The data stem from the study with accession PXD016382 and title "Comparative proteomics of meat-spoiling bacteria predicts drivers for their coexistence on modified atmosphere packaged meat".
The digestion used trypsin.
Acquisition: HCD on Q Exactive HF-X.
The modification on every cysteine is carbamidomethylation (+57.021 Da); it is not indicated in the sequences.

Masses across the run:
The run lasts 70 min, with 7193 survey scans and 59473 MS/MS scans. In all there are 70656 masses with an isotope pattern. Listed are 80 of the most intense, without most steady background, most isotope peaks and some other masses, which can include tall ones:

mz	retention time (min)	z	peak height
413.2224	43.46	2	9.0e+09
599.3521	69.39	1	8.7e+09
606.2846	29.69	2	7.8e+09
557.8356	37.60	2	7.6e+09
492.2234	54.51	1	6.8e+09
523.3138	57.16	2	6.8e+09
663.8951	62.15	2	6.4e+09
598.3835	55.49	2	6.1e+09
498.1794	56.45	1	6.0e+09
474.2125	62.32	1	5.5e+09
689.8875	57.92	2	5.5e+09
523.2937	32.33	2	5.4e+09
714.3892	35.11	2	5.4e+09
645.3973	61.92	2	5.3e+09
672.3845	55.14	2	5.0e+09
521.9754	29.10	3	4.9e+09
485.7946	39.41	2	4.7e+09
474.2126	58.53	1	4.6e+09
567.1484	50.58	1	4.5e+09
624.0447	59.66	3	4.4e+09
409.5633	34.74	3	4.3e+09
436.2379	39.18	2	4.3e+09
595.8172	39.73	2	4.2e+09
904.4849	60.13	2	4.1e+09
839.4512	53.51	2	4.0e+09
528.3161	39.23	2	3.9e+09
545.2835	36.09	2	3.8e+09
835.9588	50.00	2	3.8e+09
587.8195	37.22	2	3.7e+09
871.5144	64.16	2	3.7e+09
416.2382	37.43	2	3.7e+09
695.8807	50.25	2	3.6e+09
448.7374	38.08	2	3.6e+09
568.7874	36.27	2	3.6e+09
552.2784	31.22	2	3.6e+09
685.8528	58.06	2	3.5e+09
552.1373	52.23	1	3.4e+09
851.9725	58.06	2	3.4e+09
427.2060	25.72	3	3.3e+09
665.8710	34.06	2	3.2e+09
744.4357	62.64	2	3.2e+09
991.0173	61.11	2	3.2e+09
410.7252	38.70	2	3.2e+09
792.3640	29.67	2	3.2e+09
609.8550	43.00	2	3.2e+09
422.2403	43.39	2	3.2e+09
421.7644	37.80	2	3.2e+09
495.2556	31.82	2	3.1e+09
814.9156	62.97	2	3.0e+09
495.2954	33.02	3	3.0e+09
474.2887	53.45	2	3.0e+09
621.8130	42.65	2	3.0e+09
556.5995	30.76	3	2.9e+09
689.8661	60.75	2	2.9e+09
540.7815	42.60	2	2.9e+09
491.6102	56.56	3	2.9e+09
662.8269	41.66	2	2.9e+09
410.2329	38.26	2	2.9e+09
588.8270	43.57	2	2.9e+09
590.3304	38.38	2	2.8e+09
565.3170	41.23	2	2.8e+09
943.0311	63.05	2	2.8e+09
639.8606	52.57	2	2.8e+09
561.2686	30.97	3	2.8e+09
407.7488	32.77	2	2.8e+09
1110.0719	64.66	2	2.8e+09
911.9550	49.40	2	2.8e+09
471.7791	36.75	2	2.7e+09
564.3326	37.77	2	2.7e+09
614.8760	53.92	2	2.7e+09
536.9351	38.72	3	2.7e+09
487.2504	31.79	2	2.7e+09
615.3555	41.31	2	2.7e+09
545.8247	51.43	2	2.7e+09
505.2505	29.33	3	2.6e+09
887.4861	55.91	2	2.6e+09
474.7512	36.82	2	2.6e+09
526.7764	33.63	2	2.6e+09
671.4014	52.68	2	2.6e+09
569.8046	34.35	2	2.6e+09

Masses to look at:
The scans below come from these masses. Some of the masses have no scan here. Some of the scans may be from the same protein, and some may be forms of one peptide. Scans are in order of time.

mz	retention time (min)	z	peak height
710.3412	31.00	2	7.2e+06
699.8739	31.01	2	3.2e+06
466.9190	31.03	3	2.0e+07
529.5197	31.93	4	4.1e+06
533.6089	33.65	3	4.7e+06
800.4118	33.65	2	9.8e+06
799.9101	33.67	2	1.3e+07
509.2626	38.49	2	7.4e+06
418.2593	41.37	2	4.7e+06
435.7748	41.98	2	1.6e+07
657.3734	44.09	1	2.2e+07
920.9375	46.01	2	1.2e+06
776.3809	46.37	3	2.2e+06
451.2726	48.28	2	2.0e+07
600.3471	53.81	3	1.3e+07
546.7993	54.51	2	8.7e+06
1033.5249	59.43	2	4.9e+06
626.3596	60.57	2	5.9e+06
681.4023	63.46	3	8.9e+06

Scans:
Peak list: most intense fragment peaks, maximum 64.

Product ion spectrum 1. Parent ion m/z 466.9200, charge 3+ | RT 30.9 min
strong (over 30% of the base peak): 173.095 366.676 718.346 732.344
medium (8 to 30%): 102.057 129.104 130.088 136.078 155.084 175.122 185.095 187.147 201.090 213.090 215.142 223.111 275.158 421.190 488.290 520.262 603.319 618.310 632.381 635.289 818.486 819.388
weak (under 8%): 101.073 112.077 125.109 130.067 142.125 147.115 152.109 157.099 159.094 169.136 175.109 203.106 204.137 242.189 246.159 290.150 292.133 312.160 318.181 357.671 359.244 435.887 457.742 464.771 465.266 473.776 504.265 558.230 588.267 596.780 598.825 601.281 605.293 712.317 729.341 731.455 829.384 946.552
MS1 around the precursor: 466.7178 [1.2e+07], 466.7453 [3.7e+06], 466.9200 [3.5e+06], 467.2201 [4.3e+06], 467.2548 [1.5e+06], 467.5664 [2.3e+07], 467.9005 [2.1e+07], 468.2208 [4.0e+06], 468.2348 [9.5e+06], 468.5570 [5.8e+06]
Fragment annotation:
175.122	y1
632.381	y5
731.455	y6
818.486	y7
946.552	y8
473.776	y8++
598.825	y10++
203.106	b2
464.771	y8-H2O++
465.266	y8-NH3++
185.095	b2-H2O
175.109	a2
101.073	imm(Q)
102.057	imm(E)
136.078	imm(Y)
Likeliest peptide: TTSYQSVSEIKR
Assignment confidence: strong
Probable co-eluting peptide: AEPDVMDR (2+), giving b2 201.090, y2 290.150, y3 421.190, y4 520.262, y5 635.289, y6 732.344

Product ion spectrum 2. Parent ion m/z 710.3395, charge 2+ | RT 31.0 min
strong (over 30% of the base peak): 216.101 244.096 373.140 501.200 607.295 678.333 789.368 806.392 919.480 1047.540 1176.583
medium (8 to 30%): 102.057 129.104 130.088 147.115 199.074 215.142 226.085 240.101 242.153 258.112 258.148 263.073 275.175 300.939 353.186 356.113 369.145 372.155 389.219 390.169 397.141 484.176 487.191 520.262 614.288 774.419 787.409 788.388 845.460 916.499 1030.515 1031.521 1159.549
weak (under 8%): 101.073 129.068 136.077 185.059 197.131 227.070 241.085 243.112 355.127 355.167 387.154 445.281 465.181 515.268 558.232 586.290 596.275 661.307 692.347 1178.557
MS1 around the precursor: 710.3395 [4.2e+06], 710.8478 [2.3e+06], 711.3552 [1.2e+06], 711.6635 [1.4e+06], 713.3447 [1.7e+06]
Fragment annotation:
147.115	y1
275.175	y2
389.219	y3
520.262	y4
607.295	y5
678.333	y6
806.392	y7
919.480	y8
1047.540	y9
1176.583	y10
244.096	b2
373.140	b3
501.200	b4
614.288	b5
129.104	y1-H2O
130.088	y1-NH3
258.148	y2-NH3
661.307	y6-NH3
788.388	y7-H2O
789.368	y7-NH3
1030.515	y9-NH3
515.268	y9-H2O++
1159.549	y10-NH3
226.085	b2-H2O
227.070	b2-NH3
355.127	b3-H2O
356.113	b3-NH3
484.176	b4-NH3
596.275	b5-H2O
216.101	a2
586.290	a5
240.101	int EQ-H2O
242.153	int QI
243.112	int NQ
258.112	int EQ
369.145	int EEQ-H2O
387.154	int EEQ
101.073	imm(Q)
102.057	imm(E)
Likeliest peptide: NEEQIQASMNQK
Assignment confidence: very strong
Probable co-eluting peptide: EIM[+15.9949]DAANNTGAAVK (2+), giving y5 445.281, y8 774.419, y9 845.460, y10 916.499, y11 1031.521, y12 1178.557

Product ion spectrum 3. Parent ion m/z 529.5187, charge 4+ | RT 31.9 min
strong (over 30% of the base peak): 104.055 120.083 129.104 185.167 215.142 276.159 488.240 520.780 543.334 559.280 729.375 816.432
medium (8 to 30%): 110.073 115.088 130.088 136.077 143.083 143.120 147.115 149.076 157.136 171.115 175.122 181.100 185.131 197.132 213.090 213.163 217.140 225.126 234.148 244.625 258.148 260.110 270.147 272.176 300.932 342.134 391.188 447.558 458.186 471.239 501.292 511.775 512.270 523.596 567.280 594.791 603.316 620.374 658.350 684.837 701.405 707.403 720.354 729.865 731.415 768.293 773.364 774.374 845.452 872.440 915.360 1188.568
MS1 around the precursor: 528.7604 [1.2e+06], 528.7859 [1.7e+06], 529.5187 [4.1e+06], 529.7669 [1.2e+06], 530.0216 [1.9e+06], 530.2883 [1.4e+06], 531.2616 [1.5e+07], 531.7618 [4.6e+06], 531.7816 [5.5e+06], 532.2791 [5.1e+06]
Fragment annotation:
147.115	y1
276.159	y2
391.188	y3
488.240	y4
244.625	y4++
559.280	y5
658.350	y6
260.110	b2
1188.568	b10
594.791	b10++
129.104	y1-H2O
130.088	y1-NH3
258.148	y2-H2O
684.837	b12-H2O++
720.354	b13-H2O++
270.147	int PTA
342.134	int PDE
104.055	imm(M)
Likeliest peptide: MQEKDKDLAEPTAVAPDEK
Assignment confidence: very strong

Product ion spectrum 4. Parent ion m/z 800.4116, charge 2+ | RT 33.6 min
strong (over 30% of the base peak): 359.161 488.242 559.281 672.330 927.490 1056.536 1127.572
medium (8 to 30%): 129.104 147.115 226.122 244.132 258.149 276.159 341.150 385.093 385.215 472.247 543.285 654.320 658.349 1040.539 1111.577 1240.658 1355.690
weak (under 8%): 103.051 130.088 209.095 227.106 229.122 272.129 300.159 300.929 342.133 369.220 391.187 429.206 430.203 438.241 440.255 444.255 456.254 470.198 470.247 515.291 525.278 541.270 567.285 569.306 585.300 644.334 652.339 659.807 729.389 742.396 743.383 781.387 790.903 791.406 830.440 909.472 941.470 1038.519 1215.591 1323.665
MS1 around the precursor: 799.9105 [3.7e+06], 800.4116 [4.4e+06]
Fragment annotation:
147.115	y1
276.159	y2
391.187	y3
488.242	y4
559.281	y5
658.349	y6
729.389	y7
830.440	y8
927.490	y9
1056.536	y10
1127.572	y11
1240.658	y12
1355.690	y13
742.396	y14++
244.132	b2
359.161	b3
472.247	b4
543.285	b5
672.330	b6
941.470	b9
1040.539	b10
1111.577	b11
1323.665	b13
129.104	y1-H2O
130.088	y1-NH3
258.149	y2-H2O
541.270	y5-H2O
909.472	y9-H2O
1038.519	y10-H2O
226.122	b2-H2O
227.106	b2-NH3
341.150	b3-H2O
342.133	b3-NH3
525.278	b5-H2O
654.320	b6-H2O
515.291	a5
644.334	a6
790.903	precursor-H2O++
229.122	int DL
300.159	int DLA
369.220	int PTAV
429.206	int DLAE
440.255	int PTAVA
791.406	precursor-H2O++ 13C
Likeliest peptide: DKDLAEPTAVAPDEK isolated at M+1
Assignment confidence: very strong

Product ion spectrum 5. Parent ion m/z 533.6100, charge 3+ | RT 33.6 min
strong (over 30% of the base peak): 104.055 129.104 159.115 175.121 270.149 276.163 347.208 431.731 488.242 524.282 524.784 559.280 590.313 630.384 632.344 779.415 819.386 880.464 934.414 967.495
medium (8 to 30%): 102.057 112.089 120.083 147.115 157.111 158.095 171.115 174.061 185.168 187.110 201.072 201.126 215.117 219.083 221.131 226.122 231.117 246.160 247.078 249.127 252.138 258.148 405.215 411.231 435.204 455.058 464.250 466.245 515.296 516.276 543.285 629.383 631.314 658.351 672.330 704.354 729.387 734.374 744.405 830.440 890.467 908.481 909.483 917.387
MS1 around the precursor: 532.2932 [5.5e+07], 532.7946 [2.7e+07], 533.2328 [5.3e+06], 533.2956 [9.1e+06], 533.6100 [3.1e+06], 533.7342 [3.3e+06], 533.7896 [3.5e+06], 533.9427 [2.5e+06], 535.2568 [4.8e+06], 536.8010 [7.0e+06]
Compared with scan 3, the neutral mass is about 516.24 Da lighter. Shared peaks include scan 3's y1, y2, y4, y5 and y6. Shifted by that mass: scan 3's b10 to 672.330 (b6 here).
Fragment annotation:
147.115	y1
276.163	y2
488.242	y4
559.280	y5
658.351	y6
729.387	y7
830.440	y8
464.250	y9++
543.285	b5
672.330	b6
129.104	y1-H2O
258.148	y2-H2O
909.483	y9-H2O
226.122	b2-H2O
102.057	imm(E)
Likeliest peptide: DKDLAEPTAVAPDEK
Assignment confidence: very strong
Probable co-eluting peptide: MDDNGWTAR (2+), giving y1 175.121, y2 246.160, b2 247.078, y3 347.208, y5 590.313, y6 704.354, y7 819.386, y8 934.414

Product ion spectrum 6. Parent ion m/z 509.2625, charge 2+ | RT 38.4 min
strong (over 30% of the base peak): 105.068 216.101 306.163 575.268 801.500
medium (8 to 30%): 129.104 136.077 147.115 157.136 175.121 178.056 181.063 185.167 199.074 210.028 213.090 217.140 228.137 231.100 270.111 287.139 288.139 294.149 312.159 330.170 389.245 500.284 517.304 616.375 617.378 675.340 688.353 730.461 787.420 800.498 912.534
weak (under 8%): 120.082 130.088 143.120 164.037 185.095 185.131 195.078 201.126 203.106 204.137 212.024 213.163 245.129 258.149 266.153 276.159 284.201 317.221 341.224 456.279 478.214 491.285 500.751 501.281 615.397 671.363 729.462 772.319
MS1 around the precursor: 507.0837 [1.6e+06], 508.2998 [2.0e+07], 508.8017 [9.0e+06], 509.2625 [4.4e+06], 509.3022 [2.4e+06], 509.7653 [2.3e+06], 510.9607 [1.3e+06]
Fragment annotation:
175.121	y1
306.163	y2
478.214	y4
575.268	y5
288.139	y5++
688.353	y6
787.420	y7
231.100	b2
330.170	b3
213.090	b2-H2O
312.159	b3-H2O
203.106	a2
500.751	precursor-NH3++
270.111	int PGD
Likeliest peptide: ETVLPGDMR
Assignment confidence: very strong
Probable co-eluting peptide: SQALVQLEK (2+), giving y1 147.115, b2 216.101, y2 276.159, b3 287.139, y3 389.245, y4 517.304, y5 616.375, y6 729.462, y7 800.498

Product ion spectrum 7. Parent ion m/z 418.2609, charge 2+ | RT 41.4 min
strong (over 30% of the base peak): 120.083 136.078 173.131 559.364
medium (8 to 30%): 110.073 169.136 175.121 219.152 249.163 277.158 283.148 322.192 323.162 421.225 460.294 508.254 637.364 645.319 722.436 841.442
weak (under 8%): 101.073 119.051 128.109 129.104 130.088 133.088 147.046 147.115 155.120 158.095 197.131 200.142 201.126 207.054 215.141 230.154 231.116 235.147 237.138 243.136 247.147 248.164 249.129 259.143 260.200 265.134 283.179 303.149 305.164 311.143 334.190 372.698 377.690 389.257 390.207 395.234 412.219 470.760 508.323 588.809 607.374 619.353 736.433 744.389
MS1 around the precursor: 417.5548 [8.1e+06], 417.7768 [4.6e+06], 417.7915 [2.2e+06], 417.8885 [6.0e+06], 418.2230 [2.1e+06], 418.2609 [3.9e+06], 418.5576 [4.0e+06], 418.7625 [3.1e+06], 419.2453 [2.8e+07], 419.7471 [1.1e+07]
Fragment annotation:
175.121	y1
389.257	y3
460.294	y4
559.364	y5
722.436	y6
277.158	b2
158.095	y1-NH3
249.163	a2
136.078	imm(Y)
Likeliest peptide: LYVALTR
Assignment confidence: strong
Probable co-eluting peptide: TVELFTK (2+), giving y1 147.115, b2 201.126, y2 248.164, y3 395.234, y4 508.323, y5 637.364, y6 736.433

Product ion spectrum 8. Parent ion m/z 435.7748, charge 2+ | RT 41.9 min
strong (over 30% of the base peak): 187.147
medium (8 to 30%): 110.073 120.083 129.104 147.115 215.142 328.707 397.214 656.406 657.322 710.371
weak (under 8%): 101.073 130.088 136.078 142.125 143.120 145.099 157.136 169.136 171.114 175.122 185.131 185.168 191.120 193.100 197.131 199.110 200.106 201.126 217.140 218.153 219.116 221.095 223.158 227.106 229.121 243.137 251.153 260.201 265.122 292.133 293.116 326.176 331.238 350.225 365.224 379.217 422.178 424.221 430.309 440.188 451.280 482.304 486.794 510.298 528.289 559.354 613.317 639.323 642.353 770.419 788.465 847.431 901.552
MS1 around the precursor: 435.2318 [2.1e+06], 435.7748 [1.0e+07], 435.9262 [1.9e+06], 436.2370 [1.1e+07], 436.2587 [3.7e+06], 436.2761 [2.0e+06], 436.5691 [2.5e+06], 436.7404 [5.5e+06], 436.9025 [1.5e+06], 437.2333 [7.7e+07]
Fragment annotation:
147.115	y1
260.201	y2
331.238	y3
430.309	y4
559.354	y5
656.406	y6
328.707	y6++
215.142	b2
129.104	y1-H2O
130.088	y1-NH3
197.131	b2-H2O
187.147	a2
143.120	int VA-CO
157.136	int AL-CO
171.114	int VA
185.131	int AL
199.110	int PE-CO
201.126	int EV-CO
227.106	int PE
229.121	int EV
326.176	int PEV
397.214	int PEVA
510.298	int PEVAL
Likeliest peptide: TLPEVALK
Assignment confidence: very strong

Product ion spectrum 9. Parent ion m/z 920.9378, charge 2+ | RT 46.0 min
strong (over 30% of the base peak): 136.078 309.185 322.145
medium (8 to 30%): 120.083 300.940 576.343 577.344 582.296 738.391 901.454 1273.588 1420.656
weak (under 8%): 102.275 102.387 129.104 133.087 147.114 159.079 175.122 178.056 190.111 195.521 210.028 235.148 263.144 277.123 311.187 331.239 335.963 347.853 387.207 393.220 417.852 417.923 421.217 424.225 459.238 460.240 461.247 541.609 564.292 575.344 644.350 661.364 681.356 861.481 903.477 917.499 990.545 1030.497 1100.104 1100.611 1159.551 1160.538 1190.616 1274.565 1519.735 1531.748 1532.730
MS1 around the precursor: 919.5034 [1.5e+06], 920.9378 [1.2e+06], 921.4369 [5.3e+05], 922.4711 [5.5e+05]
Fragment annotation:
147.114	y1
424.225	y3
582.296	y5
738.391	y7
901.454	y8
1030.497	y9
1159.551	y10
1273.588	y11
1420.656	y12
1519.735	y13
159.079	b2
322.145	b3
421.217	b4
129.104	y1-H2O
564.292	y5-H2O
393.220	a4
120.083	imm(F)
136.078	imm(Y)
Likeliest peptide: SAYVFNEEYGVGTNYK
Assignment confidence: very strong

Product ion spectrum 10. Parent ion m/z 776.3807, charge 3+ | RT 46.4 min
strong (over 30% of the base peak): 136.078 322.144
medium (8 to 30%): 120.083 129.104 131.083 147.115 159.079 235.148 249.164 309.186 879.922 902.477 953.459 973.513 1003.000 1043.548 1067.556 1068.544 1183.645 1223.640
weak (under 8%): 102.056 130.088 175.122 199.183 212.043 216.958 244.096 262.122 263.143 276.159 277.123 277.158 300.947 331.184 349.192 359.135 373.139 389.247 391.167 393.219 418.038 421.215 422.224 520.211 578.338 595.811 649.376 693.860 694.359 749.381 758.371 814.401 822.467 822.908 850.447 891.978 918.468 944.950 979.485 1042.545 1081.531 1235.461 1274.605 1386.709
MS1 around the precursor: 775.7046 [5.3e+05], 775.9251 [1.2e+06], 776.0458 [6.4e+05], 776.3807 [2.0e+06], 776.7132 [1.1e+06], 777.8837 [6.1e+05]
Fragment annotation:
147.115	y1
276.159	y2
389.247	y3
1067.556	y9
1223.640	y11
1386.709	y12
693.860	y12++
758.371	y13++
822.908	y14++
879.922	y15++
953.459	y16++
1003.000	y17++
159.079	b2
322.144	b3
421.215	b4
129.104	y1-H2O
130.088	y1-NH3
749.381	y13-H2O++
814.401	y14-NH3++
944.950	y16-NH3++
131.083	a2
393.219	a4
235.148	int YV-CO
244.096	int NE
262.122	int FN
263.143	int YV
373.139	int NEE
391.167	int FNE
520.211	int FNEE
102.056	imm(E)
120.083	imm(F)
136.078	imm(Y)
694.359	y12++ 13C
Likeliest peptide: SAYVFNEEYGVGTNYKDLEK isolated at M+1
Assignment confidence: very strong

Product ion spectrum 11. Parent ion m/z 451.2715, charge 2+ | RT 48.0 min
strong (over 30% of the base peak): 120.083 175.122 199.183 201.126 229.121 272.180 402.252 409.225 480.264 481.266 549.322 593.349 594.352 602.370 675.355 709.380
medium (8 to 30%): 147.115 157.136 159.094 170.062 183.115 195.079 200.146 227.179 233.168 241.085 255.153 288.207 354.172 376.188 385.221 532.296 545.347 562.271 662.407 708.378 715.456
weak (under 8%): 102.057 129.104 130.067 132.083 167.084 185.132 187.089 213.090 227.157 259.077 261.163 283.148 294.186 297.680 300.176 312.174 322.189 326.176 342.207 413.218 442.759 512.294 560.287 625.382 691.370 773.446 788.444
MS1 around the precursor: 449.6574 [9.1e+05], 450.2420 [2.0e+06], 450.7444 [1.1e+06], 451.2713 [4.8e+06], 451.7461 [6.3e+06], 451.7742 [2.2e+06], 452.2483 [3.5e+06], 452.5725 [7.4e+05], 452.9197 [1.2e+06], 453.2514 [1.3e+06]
Fragment annotation:
175.122	y1
545.347	y5
602.370	y6
715.456	y7
300.176	b2
272.180	a2
442.759	precursor-NH3++
159.094	imm(W)
Likeliest peptide: WIGSALVR
Assignment confidence: very strong

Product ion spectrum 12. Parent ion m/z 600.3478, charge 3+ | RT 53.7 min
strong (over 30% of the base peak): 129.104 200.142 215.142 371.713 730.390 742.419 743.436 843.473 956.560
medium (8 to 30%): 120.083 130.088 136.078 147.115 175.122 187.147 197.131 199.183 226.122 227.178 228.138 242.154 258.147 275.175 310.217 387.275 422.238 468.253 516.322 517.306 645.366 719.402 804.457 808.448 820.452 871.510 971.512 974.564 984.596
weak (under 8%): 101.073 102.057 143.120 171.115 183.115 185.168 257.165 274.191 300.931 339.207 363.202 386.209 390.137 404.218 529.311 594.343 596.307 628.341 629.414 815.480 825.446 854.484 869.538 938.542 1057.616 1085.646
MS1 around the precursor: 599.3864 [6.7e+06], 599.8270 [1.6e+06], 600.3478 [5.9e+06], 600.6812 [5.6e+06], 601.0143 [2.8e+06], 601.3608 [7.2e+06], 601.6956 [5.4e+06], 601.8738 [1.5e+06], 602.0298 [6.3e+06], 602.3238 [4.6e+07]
Fragment annotation:
147.115	y1
275.175	y2
404.218	y3
517.306	y4
645.366	y5
742.419	y6
371.713	y6++
730.390	b6
843.473	b7
422.238	b7++
956.560	b8
1057.616	b9
529.311	b9++
129.104	y1-H2O
130.088	y1-NH3
257.165	y2-H2O
258.147	y2-NH3
386.209	y3-H2O
628.341	y5-NH3
363.202	y6-NH3++
228.138	b4-NH3++
938.542	b8-H2O
815.480	a7
594.343	precursor-H2O+++
187.147	int LT-CO
197.131	int LT-H2O
199.183	int LL-CO
215.142	int LT
226.122	int PQ
227.178	int LL
242.154	int QL
339.207	int PQL
390.137	int MEE
468.253	int PQLE
101.073	imm(Q)
102.057	imm(E)
Likeliest peptide: KLVMEELLTPQLEQK
Assignment confidence: very strong

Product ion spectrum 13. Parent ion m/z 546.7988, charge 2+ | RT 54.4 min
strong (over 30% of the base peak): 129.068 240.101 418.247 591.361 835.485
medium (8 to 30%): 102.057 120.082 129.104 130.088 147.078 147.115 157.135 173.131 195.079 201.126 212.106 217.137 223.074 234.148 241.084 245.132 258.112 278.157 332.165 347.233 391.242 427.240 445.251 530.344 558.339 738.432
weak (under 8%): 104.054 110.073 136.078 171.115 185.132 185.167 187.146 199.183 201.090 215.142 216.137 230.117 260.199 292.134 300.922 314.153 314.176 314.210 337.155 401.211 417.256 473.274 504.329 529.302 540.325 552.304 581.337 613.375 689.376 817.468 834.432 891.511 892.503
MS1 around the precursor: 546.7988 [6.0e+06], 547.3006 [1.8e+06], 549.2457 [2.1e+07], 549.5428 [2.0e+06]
Fragment annotation:
147.115	y1
278.157	y2
391.242	y3
504.329	y4
591.361	y5
738.432	y6
835.485	y7
418.247	y7++
258.112	b2
129.104	y1-H2O
130.088	y1-NH3
817.468	y7-H2O
473.274	y8-H2O++
240.101	b2-H2O
241.084	b2-NH3
337.155	b3-H2O
102.057	a1
230.117	a2
173.131	int SL-CO
201.126	int SL
217.137	int PF-CO
245.132	int PF
314.153	int PFS-H2O
314.210	int SLL
332.165	int PFS
445.251	int PFSL
558.339	int PFSLL
689.376	int PFSLLM
104.054	imm(M)
120.082	imm(F)
Likeliest peptide: EQPFSLLMK
Assignment confidence: very strong

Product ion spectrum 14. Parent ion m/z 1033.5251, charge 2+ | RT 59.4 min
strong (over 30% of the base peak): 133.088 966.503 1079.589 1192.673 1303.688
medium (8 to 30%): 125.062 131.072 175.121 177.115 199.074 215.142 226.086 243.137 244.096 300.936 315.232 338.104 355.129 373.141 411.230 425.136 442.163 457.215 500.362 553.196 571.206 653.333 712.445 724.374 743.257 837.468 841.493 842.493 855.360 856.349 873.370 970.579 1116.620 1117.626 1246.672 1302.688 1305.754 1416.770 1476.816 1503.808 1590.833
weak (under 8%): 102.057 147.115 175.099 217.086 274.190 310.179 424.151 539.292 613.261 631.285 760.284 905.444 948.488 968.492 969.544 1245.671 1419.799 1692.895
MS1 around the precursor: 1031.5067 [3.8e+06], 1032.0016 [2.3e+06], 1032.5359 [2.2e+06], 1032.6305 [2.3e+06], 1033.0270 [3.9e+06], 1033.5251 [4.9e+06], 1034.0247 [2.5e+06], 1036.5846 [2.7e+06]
Fragment annotation:
147.115	y1
310.179	y2
411.230	y3
539.292	y4
653.333	y5
724.374	y6
837.468	y7
966.503	y8
1079.589	y9
1192.673	y10
1305.754	y11
1419.799	y12
1476.816	y13
1692.895	y15
968.492	y17++
244.096	b2
373.141	b3
760.284	b7
873.370	b8
948.488	y8-H2O
226.086	b2-H2O
355.129	b3-H2O
442.163	b4-H2O
571.206	b5-H2O
743.257	b7-NH3
855.360	b8-H2O
856.349	b8-NH3
102.057	a1
199.074	int ES-H2O
215.142	int IE-CO
217.086	int ES
243.137	int IE
Likeliest peptide: ENESEGNILIELANQTYK isolated at M+1
Assignment confidence: very strong

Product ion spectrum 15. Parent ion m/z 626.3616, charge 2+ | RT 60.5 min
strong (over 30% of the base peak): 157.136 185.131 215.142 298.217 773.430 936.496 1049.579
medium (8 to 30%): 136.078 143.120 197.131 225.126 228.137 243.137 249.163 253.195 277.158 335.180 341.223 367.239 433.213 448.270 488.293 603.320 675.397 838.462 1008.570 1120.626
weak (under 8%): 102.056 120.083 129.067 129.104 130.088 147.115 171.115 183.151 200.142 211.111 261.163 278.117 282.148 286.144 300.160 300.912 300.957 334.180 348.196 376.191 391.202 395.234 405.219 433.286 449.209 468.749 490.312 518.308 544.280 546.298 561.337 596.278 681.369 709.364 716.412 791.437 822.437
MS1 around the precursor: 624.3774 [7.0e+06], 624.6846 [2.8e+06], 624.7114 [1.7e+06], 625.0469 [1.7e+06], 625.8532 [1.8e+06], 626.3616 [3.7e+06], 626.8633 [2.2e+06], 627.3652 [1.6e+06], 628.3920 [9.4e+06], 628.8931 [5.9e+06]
Fragment annotation:
147.115	y1
335.180	y3
448.270	y4
675.397	y6
838.462	y7
1008.570	y9
561.337	y10++
243.137	b2
300.160	b3
129.104	y1-H2O
130.088	y1-NH3
225.126	b2-H2O
282.148	b3-H2O
395.234	b4-H2O
102.056	a1
215.142	a2
334.180	int GLY
341.223	int NIL
391.202	int LYN
136.078	imm(Y)
Likeliest peptide: EIGLYNILGMK isolated at M+1
Assignment confidence: strong

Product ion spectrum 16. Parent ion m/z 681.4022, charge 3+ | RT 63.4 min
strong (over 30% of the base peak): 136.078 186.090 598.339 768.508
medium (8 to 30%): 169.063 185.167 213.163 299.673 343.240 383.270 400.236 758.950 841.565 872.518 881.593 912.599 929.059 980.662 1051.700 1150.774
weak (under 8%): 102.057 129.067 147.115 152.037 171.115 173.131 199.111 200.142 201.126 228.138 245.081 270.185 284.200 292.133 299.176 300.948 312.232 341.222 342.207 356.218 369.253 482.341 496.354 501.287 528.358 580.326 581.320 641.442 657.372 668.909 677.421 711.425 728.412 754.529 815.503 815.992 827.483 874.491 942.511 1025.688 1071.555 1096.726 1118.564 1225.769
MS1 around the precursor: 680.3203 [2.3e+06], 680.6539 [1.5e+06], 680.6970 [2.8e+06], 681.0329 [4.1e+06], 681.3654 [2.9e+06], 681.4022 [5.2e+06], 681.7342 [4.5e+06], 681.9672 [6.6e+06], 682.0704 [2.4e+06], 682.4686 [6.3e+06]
Fragment annotation:
147.115	y1
343.240	y3
528.358	y5
641.442	y6
754.529	y7
841.565	y8
912.599	y9
1025.688	y10
1096.726	y11
1225.769	y12
677.421	y13++
758.950	y14++
872.518	y16++
929.059	y17++
186.090	b2
299.176	b3
369.253	y7-NH3++
668.909	y13-NH3++
169.063	b2-NH3
284.200	int ILG
341.222	int LNL
102.057	imm(E)
136.078	imm(Y)
Likeliest peptide: GQLNLYQEALASILGKPVK
Assignment confidence: very strong
Probable co-eluting peptide: VIVAVLPAAVIGLK (2+), giving b2 213.163, b3 312.232, b4 383.270, b5 482.341, y8 768.508, y9 881.593, y10 980.662, y11 1051.700, y12 1150.774

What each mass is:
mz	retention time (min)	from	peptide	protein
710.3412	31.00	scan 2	NEEQIQASMNQK	addA
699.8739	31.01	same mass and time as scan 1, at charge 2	TTSYQSVSEIKR	addA
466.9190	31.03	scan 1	TTSYQSVSEIKR	addA
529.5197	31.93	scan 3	MQEKDKDLAEPTAVAPDEK	addA
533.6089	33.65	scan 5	DKDLAEPTAVAPDEK	addA
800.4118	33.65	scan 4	DKDLAEPTAVAPDEK isolated at M+1	addA
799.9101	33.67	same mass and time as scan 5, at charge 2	DKDLAEPTAVAPDEK	addA
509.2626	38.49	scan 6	ETVLPGDMR	addA
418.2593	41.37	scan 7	LYVALTR	addA
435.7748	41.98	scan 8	TLPEVALK	addA
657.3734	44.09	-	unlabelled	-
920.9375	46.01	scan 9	SAYVFNEEYGVGTNYK	addA
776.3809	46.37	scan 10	SAYVFNEEYGVGTNYKDLEK isolated at M+1	addA
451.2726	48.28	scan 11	WIGSALVR	addA
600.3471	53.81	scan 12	KLVMEELLTPQLEQK	addA
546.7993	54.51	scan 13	EQPFSLLMK	addA
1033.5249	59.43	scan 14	ENESEGNILIELANQTYK isolated at M+1	addA
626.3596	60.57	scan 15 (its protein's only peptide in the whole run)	EIGLYNILGMK isolated at M+1	ABC3 transporter permease C-terminal domain-containing protein (A0A7Z8G4F3) (rests on one peptide)
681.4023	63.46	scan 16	GQLNLYQEALASILGKPVK	addA

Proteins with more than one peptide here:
- Scans 1, 2, 3, 4, 5, 6, 7, 8, 9, 10, 11, 12, 13, 14 and 16: 14 peptides of ATP-dependent helicase/nuclease subunit A (addA, A0A7Z8G4J8). These scans cover residues 791-809, 843-862, 868-875, 890-896, 925-933, 942-949, 980-1009, 1038-1049, 1121-1135, 1163-1171 and 1227-1245 of its 1264 residues.